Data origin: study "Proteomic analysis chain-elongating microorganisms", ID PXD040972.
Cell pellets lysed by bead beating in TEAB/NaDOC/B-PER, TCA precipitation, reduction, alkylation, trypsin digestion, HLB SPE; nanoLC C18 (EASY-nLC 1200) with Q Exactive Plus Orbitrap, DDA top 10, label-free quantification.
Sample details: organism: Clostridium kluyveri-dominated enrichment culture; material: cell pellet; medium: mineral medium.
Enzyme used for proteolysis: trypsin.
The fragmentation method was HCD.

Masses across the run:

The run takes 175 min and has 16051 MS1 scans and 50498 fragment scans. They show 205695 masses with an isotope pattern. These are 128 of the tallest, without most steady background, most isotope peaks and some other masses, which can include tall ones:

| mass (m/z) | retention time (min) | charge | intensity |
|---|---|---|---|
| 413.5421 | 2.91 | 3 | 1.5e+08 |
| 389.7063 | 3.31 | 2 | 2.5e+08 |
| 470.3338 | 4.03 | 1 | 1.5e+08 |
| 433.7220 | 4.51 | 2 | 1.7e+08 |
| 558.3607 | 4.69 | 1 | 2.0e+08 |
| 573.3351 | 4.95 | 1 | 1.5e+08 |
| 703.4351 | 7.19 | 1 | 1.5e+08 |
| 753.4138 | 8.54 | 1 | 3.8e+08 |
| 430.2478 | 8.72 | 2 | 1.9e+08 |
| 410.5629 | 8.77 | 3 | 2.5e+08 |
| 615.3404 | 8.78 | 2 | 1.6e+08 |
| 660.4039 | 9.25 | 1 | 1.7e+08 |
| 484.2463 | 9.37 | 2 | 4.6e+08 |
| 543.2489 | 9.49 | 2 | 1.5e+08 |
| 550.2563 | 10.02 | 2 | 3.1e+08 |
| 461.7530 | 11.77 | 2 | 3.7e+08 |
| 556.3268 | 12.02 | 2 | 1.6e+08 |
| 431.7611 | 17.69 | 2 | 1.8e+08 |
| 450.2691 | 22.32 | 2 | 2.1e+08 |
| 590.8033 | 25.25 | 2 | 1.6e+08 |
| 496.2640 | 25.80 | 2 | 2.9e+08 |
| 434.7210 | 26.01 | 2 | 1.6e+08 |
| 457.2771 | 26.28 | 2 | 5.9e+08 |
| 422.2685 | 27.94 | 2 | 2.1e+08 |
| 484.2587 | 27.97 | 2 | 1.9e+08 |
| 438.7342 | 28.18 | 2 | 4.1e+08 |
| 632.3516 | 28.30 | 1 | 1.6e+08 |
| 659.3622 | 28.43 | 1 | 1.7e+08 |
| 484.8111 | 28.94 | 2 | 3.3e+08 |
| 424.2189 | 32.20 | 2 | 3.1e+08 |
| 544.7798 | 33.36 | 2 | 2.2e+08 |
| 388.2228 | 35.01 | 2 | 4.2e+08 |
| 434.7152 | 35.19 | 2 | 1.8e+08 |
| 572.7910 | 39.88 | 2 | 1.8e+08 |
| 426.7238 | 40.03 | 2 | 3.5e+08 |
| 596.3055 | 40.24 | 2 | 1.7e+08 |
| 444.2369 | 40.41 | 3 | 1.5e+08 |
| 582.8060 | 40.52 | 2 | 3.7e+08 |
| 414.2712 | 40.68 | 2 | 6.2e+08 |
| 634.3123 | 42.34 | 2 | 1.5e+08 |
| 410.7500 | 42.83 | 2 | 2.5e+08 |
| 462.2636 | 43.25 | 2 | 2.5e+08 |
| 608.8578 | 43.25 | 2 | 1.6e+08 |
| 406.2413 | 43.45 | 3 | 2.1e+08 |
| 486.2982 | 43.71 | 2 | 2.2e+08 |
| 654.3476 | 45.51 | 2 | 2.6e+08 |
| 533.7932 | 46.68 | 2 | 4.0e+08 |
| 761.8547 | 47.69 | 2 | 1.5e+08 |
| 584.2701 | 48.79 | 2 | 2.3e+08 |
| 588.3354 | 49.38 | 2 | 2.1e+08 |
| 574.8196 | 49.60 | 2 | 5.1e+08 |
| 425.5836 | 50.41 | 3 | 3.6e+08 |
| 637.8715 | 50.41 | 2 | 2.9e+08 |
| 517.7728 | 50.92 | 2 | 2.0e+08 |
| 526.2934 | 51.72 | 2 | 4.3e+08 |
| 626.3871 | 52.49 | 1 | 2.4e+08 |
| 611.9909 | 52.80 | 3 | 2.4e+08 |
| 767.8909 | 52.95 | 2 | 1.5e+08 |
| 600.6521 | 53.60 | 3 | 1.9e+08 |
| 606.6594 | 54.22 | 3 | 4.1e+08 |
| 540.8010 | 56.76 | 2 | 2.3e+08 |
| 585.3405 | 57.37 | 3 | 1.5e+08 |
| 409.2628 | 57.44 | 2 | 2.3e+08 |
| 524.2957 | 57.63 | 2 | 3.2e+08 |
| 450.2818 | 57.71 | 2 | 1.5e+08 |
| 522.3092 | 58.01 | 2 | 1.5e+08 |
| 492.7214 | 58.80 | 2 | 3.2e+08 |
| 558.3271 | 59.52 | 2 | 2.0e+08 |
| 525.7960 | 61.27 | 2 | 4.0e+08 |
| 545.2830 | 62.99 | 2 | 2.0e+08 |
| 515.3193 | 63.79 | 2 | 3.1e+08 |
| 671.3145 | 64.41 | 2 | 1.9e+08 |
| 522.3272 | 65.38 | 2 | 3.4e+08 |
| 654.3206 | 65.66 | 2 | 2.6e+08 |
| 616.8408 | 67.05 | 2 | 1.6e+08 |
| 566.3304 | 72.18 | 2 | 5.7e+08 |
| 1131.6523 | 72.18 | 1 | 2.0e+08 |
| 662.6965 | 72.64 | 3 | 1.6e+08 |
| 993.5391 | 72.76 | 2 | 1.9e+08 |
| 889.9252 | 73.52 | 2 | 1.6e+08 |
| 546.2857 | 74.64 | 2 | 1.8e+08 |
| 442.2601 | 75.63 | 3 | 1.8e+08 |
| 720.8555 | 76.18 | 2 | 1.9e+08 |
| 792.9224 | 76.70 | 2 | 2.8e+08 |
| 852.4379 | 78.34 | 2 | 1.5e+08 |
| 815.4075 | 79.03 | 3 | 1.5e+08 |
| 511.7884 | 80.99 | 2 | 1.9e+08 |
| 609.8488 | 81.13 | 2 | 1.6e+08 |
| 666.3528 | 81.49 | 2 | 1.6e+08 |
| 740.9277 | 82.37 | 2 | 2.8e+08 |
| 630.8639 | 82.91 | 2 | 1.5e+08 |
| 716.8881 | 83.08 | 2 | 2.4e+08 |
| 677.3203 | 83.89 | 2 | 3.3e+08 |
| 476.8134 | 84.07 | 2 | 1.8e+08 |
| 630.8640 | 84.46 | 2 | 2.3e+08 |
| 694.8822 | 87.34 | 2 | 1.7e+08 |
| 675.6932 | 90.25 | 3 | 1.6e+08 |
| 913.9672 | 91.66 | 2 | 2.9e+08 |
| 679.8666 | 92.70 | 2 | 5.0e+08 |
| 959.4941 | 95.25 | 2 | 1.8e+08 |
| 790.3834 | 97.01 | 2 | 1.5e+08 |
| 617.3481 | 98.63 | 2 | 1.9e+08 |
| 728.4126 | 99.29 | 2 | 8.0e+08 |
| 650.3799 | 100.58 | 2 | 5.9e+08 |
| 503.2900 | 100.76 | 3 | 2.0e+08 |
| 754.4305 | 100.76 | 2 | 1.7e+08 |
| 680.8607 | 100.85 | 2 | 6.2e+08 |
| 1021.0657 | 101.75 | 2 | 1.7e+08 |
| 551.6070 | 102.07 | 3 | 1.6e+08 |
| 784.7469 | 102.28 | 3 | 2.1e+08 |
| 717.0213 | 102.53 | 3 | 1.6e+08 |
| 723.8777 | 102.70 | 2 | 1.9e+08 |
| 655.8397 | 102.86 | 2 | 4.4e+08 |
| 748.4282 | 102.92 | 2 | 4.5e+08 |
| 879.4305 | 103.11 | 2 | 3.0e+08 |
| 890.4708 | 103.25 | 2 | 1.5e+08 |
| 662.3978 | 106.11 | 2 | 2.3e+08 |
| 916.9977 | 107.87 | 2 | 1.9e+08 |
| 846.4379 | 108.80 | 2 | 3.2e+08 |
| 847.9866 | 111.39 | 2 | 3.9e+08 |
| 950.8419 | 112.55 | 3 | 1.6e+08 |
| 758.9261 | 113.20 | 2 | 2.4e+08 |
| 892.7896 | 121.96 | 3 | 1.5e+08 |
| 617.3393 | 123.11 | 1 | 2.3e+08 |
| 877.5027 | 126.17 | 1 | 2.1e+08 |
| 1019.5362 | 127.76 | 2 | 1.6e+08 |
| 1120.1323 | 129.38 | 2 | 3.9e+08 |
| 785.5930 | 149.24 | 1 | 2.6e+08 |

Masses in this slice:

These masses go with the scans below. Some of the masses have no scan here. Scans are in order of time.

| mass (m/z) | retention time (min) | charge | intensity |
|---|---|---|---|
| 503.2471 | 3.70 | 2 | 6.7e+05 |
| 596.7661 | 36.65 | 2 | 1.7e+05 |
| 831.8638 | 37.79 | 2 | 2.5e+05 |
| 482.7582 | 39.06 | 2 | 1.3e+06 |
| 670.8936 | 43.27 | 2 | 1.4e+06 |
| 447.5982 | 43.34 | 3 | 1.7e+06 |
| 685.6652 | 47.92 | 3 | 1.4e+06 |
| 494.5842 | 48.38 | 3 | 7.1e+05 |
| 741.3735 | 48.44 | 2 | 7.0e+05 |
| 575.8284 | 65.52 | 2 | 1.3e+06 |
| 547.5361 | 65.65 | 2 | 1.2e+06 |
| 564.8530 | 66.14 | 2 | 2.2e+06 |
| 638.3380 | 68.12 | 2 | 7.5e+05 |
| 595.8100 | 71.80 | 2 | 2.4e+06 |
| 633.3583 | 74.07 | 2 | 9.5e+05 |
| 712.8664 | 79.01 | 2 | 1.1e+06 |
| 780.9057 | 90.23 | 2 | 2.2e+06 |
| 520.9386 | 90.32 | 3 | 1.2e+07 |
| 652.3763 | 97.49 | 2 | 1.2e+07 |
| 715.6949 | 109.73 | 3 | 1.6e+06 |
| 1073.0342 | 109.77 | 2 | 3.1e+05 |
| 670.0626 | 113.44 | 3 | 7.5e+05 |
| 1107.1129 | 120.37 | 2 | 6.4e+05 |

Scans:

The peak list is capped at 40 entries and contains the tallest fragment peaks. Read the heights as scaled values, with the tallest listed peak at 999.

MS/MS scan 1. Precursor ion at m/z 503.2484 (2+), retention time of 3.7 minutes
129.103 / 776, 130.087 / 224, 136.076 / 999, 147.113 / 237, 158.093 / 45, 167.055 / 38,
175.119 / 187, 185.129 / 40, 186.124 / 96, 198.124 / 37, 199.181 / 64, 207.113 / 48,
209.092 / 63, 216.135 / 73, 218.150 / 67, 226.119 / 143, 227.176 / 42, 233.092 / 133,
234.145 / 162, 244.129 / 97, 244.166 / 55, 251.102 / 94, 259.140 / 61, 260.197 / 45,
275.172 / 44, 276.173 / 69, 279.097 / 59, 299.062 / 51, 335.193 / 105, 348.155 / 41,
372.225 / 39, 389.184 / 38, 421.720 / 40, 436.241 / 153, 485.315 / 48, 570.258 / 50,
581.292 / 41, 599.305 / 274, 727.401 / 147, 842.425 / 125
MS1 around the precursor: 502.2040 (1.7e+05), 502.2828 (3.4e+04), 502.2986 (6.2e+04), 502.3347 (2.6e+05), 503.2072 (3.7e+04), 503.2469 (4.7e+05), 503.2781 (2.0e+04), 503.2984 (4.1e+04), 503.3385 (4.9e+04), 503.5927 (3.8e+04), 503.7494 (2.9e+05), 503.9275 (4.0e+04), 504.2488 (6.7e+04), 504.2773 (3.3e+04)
Peak labels: 147.11 [y1 +K] | 234.15 [y2 +S] | 335.19 [y3 +T] | 436.24 [y4 +T] | 599.31 [y5 +Y] | 727.40 [y6 +K] | 842.43 [y7 +D] | 421.72 [y7^2] | 279.10 [b2 +YD] | 570.26 [b4 +KY] | 129.10 [y1-H2O] | 130.09 [y1-NH3] | 216.14 [y2-H2O] | 581.29 [y5-H2O] | 389.18 [b3-H2O] | 251.10 [a2] | 244.13 [DK internal] | 136.08 [Y immonium]
Peptide: YDKYTTSK
Confidence: 99%

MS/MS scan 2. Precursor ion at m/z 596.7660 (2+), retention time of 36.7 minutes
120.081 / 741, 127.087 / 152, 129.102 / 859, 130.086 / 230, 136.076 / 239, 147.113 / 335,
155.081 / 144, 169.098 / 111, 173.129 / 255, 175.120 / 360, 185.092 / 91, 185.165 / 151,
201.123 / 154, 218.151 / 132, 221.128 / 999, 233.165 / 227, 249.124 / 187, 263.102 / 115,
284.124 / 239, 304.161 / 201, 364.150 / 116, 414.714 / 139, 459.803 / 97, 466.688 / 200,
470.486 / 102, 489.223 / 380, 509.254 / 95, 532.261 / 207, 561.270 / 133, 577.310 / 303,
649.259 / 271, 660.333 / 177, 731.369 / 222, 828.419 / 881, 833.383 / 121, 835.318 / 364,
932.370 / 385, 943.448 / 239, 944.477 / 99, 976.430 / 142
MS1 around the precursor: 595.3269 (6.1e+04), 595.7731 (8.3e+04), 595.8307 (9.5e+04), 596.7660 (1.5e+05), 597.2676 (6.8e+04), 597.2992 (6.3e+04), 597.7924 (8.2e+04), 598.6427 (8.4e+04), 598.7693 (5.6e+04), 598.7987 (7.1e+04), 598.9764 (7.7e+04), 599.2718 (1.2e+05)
Peak labels: 175.12 [y1 +R] | 489.22 [y4 +PC(cam)G] | 649.26 [y5 +C(cam)] | 835.32 [y7 +GE] | 932.37 [y8 +P] | 466.69 [y8^2] | 233.17 [a2] | 284.12 [PGE internal] | 120.08 [F immonium]
Peptide: FLPGEC(cam)PC(cam)GR
Confidence: 90%

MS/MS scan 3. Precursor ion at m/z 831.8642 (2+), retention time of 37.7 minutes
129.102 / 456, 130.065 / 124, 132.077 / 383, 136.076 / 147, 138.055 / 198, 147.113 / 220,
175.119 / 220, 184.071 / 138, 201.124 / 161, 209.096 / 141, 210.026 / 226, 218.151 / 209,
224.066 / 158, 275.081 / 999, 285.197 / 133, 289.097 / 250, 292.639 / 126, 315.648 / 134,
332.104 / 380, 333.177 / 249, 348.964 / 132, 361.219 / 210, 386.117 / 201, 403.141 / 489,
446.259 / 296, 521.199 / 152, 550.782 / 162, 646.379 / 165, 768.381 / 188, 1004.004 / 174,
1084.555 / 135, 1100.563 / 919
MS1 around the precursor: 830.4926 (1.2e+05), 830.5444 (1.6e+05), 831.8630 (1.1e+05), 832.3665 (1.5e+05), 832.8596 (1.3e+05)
Peak labels: 147.11 [y1 +K] | 218.15 [y2 +A] | 333.18 [y3 +D] | 446.26 [y4 +L] | 646.38 [y6 +TV] | 1100.56 [y11] | 550.78 [y11^2] | 275.08 [b2 +NC(cam)] | 332.10 [b3 +G] | 403.14 [b4 +A] | 129.10 [y1-H2O] | 201.12 [y2-NH3] | 386.12 [b4-NH3] | 289.10 [C(cam)GA internal]
Peptide: NC(cam)GAC(cam)PGDNATVLDAK
Confidence: 99%

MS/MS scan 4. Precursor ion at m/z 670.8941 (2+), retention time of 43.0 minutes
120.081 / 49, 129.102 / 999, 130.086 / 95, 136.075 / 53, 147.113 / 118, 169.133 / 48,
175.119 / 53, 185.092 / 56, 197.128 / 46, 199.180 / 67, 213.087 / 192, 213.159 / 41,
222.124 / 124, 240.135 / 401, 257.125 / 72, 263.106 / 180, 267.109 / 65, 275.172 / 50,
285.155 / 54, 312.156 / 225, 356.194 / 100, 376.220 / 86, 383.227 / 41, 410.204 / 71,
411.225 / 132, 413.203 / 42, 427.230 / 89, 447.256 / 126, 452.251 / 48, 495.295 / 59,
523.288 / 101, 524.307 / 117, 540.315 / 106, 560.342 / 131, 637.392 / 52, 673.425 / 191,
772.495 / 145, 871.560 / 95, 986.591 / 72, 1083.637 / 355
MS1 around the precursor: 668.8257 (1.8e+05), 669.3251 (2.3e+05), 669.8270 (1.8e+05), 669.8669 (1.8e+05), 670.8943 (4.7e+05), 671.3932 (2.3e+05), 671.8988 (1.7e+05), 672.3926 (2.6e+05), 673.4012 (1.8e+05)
Peak labels: 147.11 [y1 +K] | 275.17 [y3 +GA] | 376.22 [y4 +T] | 447.26 [y5 +A] | 560.34 [y6 +I] | 673.43 [y7 +I] | 772.50 [y8 +V] | 871.56 [y9 +V] | 986.59 [y10 +D] | 1083.64 [y11 +P] | 129.10 [y1-H2O] | 130.09 [y1-NH3] | 240.14 [b2-H2O] | 312.16 [PDV internal] | 411.23 [PDVV internal] | 524.31 [PDVVI internal] | 637.39 [PDVVII internal]
Peptide: EKPDVVIIATGAK
Confidence: 99%

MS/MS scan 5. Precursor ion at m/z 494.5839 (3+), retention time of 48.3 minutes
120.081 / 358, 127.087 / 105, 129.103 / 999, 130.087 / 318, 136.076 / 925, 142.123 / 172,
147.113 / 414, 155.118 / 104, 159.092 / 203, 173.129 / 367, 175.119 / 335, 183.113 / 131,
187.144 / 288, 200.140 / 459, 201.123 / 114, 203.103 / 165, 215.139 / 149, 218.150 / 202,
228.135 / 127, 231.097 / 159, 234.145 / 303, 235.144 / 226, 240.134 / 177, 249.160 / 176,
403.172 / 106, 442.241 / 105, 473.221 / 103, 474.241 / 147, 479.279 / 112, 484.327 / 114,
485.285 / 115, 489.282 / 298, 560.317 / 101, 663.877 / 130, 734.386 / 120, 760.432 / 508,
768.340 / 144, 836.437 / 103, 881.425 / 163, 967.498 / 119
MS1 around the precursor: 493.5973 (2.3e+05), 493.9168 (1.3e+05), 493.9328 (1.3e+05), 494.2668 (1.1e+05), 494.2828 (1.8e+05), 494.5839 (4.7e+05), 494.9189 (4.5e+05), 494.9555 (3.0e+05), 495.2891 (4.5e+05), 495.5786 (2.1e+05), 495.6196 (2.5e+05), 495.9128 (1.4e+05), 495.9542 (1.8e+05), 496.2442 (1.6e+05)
Peak labels: 147.11 [y1 +K] | 234.15 [y2 +S] | 768.34 [y6] | 881.43 [y7 +L] | 215.14 [b2 +IT] | 473.22 [b4 +EE] | 129.10 [y1-H2O] | 130.09 [y1-NH3] | 187.14 [a2] | 120.08 [F immonium]
Peptide: ITEEKLEEFESK
Confidence: 99%

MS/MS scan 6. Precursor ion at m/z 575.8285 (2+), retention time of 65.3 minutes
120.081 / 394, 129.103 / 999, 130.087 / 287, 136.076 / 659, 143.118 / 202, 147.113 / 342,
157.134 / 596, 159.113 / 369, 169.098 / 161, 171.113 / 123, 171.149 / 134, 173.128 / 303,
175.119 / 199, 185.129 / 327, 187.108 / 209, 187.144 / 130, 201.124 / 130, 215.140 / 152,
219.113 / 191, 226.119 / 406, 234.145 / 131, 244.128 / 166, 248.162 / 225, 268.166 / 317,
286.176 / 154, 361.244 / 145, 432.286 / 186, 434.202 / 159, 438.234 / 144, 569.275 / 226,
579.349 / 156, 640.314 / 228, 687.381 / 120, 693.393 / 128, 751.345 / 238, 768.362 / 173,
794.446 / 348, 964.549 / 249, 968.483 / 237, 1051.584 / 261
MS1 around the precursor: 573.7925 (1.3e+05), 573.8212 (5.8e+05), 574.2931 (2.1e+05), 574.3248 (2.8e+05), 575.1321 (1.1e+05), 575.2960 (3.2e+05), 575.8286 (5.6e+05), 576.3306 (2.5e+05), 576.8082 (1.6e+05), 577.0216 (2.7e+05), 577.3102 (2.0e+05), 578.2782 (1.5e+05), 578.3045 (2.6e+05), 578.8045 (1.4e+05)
Peak labels: 147.11 [y1 +K] | 248.16 [y2 +T] | 361.24 [y3 +I] | 432.29 [y4 +A] | 579.35 [y5 +F] | 693.39 [y6 +N] | 794.45 [y7 +T] | 964.55 [y9 +GL] | 1051.58 [y10 +S] | 187.11 [b2 +VS] | 244.13 [b3 +G] | 129.10 [y1-H2O] | 130.09 [y1-NH3] | 169.10 [b2-H2O] | 226.12 [b3-H2O] | 159.11 [a2] | 268.17 [AIT-H2O internal] | 286.18 [AIT internal] | 434.20 [TNFA internal] | 120.08 [F immonium]
Peptide: VSGLTNFAITK
Confidence: 99%

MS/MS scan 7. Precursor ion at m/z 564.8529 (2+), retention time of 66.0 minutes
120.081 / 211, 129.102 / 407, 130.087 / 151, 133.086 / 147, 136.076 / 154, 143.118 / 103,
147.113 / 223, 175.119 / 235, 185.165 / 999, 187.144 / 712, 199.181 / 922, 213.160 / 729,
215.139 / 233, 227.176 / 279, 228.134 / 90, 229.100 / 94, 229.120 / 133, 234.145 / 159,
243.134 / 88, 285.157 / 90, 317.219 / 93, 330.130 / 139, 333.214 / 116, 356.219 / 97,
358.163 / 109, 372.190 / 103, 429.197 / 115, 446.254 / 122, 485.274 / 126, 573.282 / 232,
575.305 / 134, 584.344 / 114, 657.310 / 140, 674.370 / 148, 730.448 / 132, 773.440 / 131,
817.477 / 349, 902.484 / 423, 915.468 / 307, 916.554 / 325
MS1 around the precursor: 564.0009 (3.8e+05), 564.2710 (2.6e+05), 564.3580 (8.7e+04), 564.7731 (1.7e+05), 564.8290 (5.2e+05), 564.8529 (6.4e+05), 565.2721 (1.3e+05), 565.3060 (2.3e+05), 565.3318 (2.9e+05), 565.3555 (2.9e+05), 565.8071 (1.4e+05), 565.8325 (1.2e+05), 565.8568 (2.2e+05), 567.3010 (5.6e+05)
Peak labels: 147.11 [y1 +K] | 234.15 [y2 +S] | 333.21 [y3 +V] | 730.45 [y7] | 817.48 [y8 +S] | 916.55 [y9 +V] | 213.16 [b2 +VL] | 129.10 [y1-H2O] | 130.09 [y1-NH3] | 185.17 [a2] | 285.16 [GIN internal] | 372.19 [SGIN internal]
Peptide: VLVSGINIVSK
Confidence: 99%

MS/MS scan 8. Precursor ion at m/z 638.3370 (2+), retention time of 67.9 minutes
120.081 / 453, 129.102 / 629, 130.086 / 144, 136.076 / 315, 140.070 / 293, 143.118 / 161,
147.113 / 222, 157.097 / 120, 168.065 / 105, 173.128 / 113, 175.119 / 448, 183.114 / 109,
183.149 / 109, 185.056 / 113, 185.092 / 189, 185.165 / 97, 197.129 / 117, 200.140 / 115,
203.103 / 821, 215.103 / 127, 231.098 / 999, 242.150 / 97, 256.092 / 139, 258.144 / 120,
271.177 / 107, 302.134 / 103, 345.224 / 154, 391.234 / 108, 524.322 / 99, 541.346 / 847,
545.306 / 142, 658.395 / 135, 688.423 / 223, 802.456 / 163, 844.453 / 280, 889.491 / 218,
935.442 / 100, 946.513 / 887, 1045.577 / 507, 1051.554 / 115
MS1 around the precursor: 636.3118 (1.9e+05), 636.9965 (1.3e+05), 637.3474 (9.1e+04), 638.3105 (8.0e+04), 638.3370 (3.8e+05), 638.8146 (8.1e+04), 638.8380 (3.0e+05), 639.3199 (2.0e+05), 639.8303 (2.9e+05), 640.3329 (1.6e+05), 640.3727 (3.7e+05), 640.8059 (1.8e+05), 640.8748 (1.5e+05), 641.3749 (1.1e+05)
Peak labels: 175.12 [y1 +R] | 345.22 [y3 +GL] | 541.35 [y5 +PV] | 688.42 [y6 +F] | 802.46 [y7 +N] | 889.49 [y8 +S] | 946.51 [y9 +G] | 1045.58 [y10 +V] | 231.10 [b2 +TE] | 271.18 [y2-NH3] | 524.32 [y5-NH3] | 203.10 [a2] | 129.10 [VG-CO internal] | 157.10 [VG internal] | 197.13 [PV internal] | 120.08 [F immonium]
Peptide: TEVGSNFPVGLR
Confidence: 99%

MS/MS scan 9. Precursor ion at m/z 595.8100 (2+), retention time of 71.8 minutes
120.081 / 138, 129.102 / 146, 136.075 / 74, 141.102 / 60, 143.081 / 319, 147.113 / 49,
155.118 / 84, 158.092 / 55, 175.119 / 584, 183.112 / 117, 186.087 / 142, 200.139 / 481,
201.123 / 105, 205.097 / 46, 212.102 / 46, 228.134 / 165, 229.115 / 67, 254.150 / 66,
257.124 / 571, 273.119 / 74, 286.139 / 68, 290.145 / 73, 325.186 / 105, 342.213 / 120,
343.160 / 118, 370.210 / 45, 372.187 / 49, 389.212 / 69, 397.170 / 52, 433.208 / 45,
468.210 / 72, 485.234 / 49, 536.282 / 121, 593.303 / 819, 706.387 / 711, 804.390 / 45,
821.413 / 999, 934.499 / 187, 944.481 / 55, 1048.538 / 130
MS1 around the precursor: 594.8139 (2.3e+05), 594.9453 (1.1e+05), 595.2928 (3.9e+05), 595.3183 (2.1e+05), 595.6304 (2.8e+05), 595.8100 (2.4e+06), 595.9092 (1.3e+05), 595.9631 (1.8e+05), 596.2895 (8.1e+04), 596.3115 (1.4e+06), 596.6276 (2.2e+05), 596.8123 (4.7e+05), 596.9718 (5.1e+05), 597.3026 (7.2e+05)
Peak labels: 175.12 [y1 +R] | 290.15 [y2 +D] | 389.21 [y3 +V] | 536.28 [y4 +F] | 593.30 [y5 +G] | 706.39 [y6 +I] | 821.41 [y7 +D] | 934.50 [y8 +I] | 1048.54 [y9 +N] | 143.08 [b2 +AA] | 257.12 [b3 +N] | 370.21 [b4 +I] | 485.23 [b5 +D] | 158.09 [y1-NH3] | 273.12 [y2-NH3] | 372.19 [y3-NH3] | 804.39 [y7-NH3] | 468.21 [b5-NH3] | 342.21 [a4] | 186.09 [AN internal] | 200.14 [NI-CO internal] | 205.10 [GF internal] | 228.13 [NI internal] | 286.14 [DIG internal] | 343.16 [NID internal] | 433.21 [DIGF internal] | 120.08 [F immonium]
Peptide: AANIDIGFVDR
Confidence: 99%

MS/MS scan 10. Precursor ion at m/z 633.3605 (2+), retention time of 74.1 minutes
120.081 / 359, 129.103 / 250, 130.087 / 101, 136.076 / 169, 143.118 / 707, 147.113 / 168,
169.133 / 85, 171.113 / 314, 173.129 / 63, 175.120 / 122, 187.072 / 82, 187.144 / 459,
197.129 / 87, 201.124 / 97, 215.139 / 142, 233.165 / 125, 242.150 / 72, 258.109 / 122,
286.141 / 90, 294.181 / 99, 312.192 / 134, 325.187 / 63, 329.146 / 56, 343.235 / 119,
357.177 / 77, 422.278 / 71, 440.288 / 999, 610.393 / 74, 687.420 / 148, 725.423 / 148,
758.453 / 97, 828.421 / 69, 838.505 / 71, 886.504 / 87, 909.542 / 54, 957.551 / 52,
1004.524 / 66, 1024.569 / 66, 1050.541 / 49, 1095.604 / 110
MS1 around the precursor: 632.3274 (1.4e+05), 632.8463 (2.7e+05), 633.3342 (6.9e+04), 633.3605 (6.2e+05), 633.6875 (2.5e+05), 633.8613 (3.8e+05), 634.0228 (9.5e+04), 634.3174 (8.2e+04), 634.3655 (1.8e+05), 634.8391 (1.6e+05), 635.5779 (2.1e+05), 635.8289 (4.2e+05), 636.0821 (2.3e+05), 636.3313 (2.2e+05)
Peak labels: 147.11 [y1 +K] | 343.24 [y3 +PV] | 440.29 [y4 +P] | 610.39 [y6 +GL] | 725.42 [y7 +D] | 838.51 [y8 +L] | 909.54 [y9 +A] | 1024.57 [y10 +D] | 1095.60 [y11 +A] | 171.11 [b2 +AV] | 242.15 [b3 +A] | 357.18 [b4 +D] | 129.10 [y1-H2O] | 130.09 [y1-NH3] | 422.28 [y4-H2O] | 143.12 [a2] | 169.13 [PV-CO internal] | 187.07 [AD internal] | 197.13 [PV internal] | 258.11 [ADA internal] | 286.14 [VAD internal] | 294.18 [PPV internal]
Peptide: AVADALDGLPPVK
Confidence: 99%

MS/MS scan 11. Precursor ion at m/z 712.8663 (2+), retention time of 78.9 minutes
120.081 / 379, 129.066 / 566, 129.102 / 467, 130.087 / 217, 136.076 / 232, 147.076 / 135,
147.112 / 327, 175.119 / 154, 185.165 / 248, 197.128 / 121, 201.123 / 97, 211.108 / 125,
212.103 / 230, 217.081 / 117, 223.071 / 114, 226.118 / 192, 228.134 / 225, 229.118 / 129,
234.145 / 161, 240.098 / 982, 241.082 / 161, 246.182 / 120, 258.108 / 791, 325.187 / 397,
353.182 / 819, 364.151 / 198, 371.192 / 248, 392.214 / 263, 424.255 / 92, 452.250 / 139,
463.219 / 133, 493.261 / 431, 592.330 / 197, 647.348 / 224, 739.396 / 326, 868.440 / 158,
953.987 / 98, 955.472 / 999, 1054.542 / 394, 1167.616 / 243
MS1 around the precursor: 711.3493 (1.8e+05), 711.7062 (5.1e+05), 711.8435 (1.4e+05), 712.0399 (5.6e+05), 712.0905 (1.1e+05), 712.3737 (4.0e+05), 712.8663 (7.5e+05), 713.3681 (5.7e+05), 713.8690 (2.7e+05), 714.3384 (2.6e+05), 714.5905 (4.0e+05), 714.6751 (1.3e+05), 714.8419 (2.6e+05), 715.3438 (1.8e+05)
Peak labels: 147.11 [y1 +K] | 234.15 [y2 +S] | 392.21 [y4 +SA] | 493.26 [y5 +T] | 592.33 [y6 +V] | 739.40 [y7 +F] | 868.44 [y8 +E] | 955.47 [y9 +S] | 1054.54 [y10 +V] | 1167.62 [y11 +L] | 258.11 [b2 +EQ] | 371.19 [b3 +L] | 129.10 [y1-H2O] | 130.09 [y1-NH3] | 240.10 [b2-H2O] | 241.08 [b2-NH3] | 353.18 [b3-H2O] | 452.25 [b4-H2O] | 201.12 [VT internal] | 217.08 [SE internal] | 364.15 [SEF internal] | 463.22 [VSEF internal] | 120.08 [F immonium]
Peptide: EQLVSEFVTSASK
Confidence: 99%

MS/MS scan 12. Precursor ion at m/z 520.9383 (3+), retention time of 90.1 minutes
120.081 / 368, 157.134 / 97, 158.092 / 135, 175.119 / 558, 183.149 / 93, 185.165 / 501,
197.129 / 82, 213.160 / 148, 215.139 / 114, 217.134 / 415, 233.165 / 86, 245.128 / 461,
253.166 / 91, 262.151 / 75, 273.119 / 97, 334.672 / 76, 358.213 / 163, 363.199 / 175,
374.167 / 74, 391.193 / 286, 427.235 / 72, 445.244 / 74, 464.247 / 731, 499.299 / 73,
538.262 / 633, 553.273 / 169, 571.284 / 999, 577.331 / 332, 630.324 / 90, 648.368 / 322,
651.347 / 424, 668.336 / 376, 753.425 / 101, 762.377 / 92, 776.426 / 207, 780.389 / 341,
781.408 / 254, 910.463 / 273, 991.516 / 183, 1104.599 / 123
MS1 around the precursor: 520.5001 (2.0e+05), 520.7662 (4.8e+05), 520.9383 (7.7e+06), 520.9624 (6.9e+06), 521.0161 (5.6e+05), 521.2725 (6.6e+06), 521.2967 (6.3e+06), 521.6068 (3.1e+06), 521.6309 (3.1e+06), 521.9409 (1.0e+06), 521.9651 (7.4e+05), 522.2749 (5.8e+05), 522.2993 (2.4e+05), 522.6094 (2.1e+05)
Peak labels: 175.12 [y1 +R] | 391.19 [y3 +TD] | 538.26 [y4 +F] | 651.35 [y5 +I] | 780.39 [y6 +E] | 571.28 [b5] | 668.34 [b6 +P] | 334.67 [b6^2] | 910.46 [b8 +LE] | 158.09 [y1-NH3] | 273.12 [y2-NH3] | 374.17 [y3-NH3] | 762.38 [y6-H2O] | 253.17 [b2-NH3] | 120.08 [F immonium]
Peptide: IREGDPLEIFTDR
Confidence: 99%

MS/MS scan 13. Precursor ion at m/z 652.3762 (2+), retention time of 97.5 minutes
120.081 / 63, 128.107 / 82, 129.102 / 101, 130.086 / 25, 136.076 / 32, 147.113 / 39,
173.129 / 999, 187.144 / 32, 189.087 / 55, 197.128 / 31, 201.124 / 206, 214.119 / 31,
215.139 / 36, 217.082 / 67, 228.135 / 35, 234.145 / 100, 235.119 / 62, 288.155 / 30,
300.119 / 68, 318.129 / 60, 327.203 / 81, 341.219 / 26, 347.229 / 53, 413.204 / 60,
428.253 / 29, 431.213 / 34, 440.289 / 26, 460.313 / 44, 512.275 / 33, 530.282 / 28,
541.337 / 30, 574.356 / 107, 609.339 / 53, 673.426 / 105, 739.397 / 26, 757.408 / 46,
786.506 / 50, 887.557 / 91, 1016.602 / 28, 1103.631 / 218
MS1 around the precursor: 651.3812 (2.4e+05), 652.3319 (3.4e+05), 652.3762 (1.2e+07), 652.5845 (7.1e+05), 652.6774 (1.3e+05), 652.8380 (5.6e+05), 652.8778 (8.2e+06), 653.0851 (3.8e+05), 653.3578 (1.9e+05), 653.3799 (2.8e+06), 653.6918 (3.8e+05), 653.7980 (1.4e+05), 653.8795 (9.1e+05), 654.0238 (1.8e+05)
Peak labels: 147.11 [y1 +K] | 234.15 [y2 +S] | 347.23 [y3 +I] | 460.31 [y4 +L] | 574.36 [y5 +N] | 673.43 [y6 +V] | 786.51 [y7 +L] | 887.56 [y8 +T] | 1016.60 [y9 +E] | 1103.63 [y10 +S] | 201.12 [b2 +TV] | 288.16 [b3 +S] | 129.10 [y1-H2O] | 130.09 [y1-NH3] | 173.13 [a2] | 187.14 [TL-CO internal] | 189.09 [SE-CO internal] | 197.13 [TL-H2O internal] | 214.12 [VN internal] | 215.14 [TL internal] | 217.08 [SE internal] | 228.14 [NL internal] | 300.12 [SET-H2O internal] | 318.13 [SET internal] | 327.20 [LVN internal] | 341.22 [NLI internal] | 428.25 [TLVN internal] | 431.21 [SETL internal] | 440.29 [LVNL internal]
Peptide: TVSETLVNLISK
Confidence: 99%

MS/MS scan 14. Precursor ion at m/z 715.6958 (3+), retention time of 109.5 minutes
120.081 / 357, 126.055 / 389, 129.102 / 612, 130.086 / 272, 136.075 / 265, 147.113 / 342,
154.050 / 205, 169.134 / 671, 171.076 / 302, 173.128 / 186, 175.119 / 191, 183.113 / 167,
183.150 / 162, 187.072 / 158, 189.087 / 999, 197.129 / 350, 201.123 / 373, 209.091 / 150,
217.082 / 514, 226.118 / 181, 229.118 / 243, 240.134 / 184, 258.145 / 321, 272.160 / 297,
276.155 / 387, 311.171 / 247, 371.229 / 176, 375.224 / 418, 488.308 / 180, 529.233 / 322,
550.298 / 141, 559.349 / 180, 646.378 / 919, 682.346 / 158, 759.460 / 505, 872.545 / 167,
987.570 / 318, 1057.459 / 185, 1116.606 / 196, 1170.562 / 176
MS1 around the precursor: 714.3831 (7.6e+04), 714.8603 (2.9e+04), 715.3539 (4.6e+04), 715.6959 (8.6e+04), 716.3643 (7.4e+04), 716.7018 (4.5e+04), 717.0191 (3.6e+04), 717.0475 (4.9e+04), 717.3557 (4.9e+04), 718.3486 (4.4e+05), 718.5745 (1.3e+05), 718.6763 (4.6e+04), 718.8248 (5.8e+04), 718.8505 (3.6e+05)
Peak labels: 147.11 [y1 +K] | 276.16 [y2 +E] | 375.22 [y3 +V] | 488.31 [y4 +I] | 559.35 [y5 +A] | 646.38 [y6 +S] | 759.46 [y7 +I] | 872.55 [y8 +L] | 987.57 [y9 +D] | 1116.61 [y10 +E] | 217.08 [b2 +SE] | 129.10 [y1-H2O] | 130.09 [y1-NH3] | 258.15 [y2-H2O] | 371.23 [y7-H2O^2] | 550.30 [y10-NH3^2] | 189.09 [a2] | 169.13 [PV-CO internal] | 173.13 [IS-CO internal] | 183.11 [IS-H2O internal] | 197.13 [PV internal] | 201.12 [IS internal] | 229.12 [DL internal] | 272.16 [ISA internal] | 311.17 [PVN internal]
Peptide: SEPVNKENMEDLISAIVEK
Confidence: 99%

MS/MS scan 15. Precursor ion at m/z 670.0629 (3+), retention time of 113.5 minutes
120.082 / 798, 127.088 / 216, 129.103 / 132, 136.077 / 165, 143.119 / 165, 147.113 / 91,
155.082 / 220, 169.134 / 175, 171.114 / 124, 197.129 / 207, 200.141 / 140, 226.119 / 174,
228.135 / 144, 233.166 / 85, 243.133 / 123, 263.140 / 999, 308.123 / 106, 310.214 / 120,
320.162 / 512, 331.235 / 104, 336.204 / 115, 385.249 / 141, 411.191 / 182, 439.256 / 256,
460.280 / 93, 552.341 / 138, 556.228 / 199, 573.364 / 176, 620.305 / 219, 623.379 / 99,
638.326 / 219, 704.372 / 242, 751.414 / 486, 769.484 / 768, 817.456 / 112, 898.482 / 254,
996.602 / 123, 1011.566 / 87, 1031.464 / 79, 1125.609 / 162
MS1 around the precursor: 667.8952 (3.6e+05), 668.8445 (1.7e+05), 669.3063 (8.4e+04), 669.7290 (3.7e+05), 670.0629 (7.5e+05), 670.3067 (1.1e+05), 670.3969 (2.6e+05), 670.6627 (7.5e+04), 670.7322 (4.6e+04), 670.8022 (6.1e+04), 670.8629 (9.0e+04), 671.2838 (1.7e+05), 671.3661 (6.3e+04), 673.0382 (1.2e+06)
Peak labels: 147.11 [y1 +K] | 331.24 [y3 +LA] | 460.28 [y4 +E] | 573.36 [y5 +L] | 769.48 [y7 +PV] | 385.25 [y7^2] | 996.60 [y9 +NI] | 336.20 [b3 +VVH] | 638.33 [b6 +TSN] | 751.41 [b7 +I] | 898.48 [b8 +F] | 1011.57 [b9 +L] | 1125.61 [b10 +N] | 129.10 [y1-H2O] | 200.14 [y2-H2O] | 169.13 [PV-CO internal] | 197.13 [PV internal] | 228.14 [NI internal] | 243.13 [LE internal] | 310.21 [IPV internal] | 439.26 [PVLE internal] | 552.34 [PVLEL internal] | 623.38 [PVLELA internal] | 120.08 [F immonium]
Peptide: VVHTSNIFLNIPVLELAK isolated at M+1
Confidence: 99%

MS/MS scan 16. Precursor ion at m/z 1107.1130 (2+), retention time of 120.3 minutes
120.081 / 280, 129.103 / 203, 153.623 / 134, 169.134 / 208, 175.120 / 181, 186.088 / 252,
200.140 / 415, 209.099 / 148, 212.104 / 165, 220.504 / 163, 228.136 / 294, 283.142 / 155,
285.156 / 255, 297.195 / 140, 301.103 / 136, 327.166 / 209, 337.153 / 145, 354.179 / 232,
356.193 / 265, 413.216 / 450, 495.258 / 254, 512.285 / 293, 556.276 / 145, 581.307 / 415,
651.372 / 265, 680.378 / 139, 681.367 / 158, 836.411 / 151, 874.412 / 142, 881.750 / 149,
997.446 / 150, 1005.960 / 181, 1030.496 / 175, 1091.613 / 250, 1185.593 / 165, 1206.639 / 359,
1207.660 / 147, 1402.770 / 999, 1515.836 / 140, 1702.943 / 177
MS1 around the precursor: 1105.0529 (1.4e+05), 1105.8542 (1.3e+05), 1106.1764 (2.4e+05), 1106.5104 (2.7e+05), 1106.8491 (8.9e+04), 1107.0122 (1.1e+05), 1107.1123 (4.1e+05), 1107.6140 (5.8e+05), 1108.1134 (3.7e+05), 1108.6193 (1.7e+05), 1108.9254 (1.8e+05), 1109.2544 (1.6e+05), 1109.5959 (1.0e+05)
Peak labels: 651.37 [y5] | 1091.61 [y9] | 1206.64 [y10 +N(deam)] | 1402.77 [y12 +PV] | 1515.84 [y13 +I] | 228.14 [b2 +NI] | 356.19 [b3 +Q] | 413.22 [b4 +G] | 512.29 [b5 +V] | 129.10 [y1-H2O] | 495.26 [b5-NH3] | 581.31 [b6-H2O] | 680.38 [b7-H2O] | 200.14 [a2] | 186.09 [QG internal] | 285.16 [QGV internal]
Peptide: NIQGVSVIPVN(deam)NLNVYDLLK
Confidence: 80%
Not ruled out: other (20%)

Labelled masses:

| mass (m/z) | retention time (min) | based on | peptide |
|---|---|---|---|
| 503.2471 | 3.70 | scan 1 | YDKYTTSK |
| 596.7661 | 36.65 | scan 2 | FLPGEC(cam)PC(cam)GR |
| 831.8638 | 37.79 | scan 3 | NC(cam)GAC(cam)PGDNATVLDAK |
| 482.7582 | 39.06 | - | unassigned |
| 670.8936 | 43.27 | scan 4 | EKPDVVIIATGAK |
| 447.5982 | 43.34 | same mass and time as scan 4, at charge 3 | EKPDVVIIATGAK |
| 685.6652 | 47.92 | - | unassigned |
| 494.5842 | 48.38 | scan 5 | ITEEKLEEFESK |
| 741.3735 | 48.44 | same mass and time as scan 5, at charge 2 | ITEEKLEEFESK |
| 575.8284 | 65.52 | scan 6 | VSGLTNFAITK |
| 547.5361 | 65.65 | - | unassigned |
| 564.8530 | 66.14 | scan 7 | VLVSGINIVSK |
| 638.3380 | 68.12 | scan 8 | TEVGSNFPVGLR |
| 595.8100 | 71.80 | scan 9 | AANIDIGFVDR |
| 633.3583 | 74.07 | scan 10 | AVADALDGLPPVK |
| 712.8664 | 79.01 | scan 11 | EQLVSEFVTSASK |
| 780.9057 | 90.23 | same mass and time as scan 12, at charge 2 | IREGDPLEIFTDR |
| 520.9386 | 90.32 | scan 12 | IREGDPLEIFTDR |
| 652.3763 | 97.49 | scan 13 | TVSETLVNLISK |
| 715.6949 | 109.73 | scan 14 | SEPVNKENMEDLISAIVEK |
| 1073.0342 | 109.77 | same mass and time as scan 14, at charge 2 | SEPVNKENMEDLISAIVEK |
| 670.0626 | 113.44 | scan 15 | VVHTSNIFLNIPVLELAK isolated at M+1 |
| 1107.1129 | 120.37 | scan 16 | NIQGVSVIPVN(deam)NLNVYDLLK (uncertain) |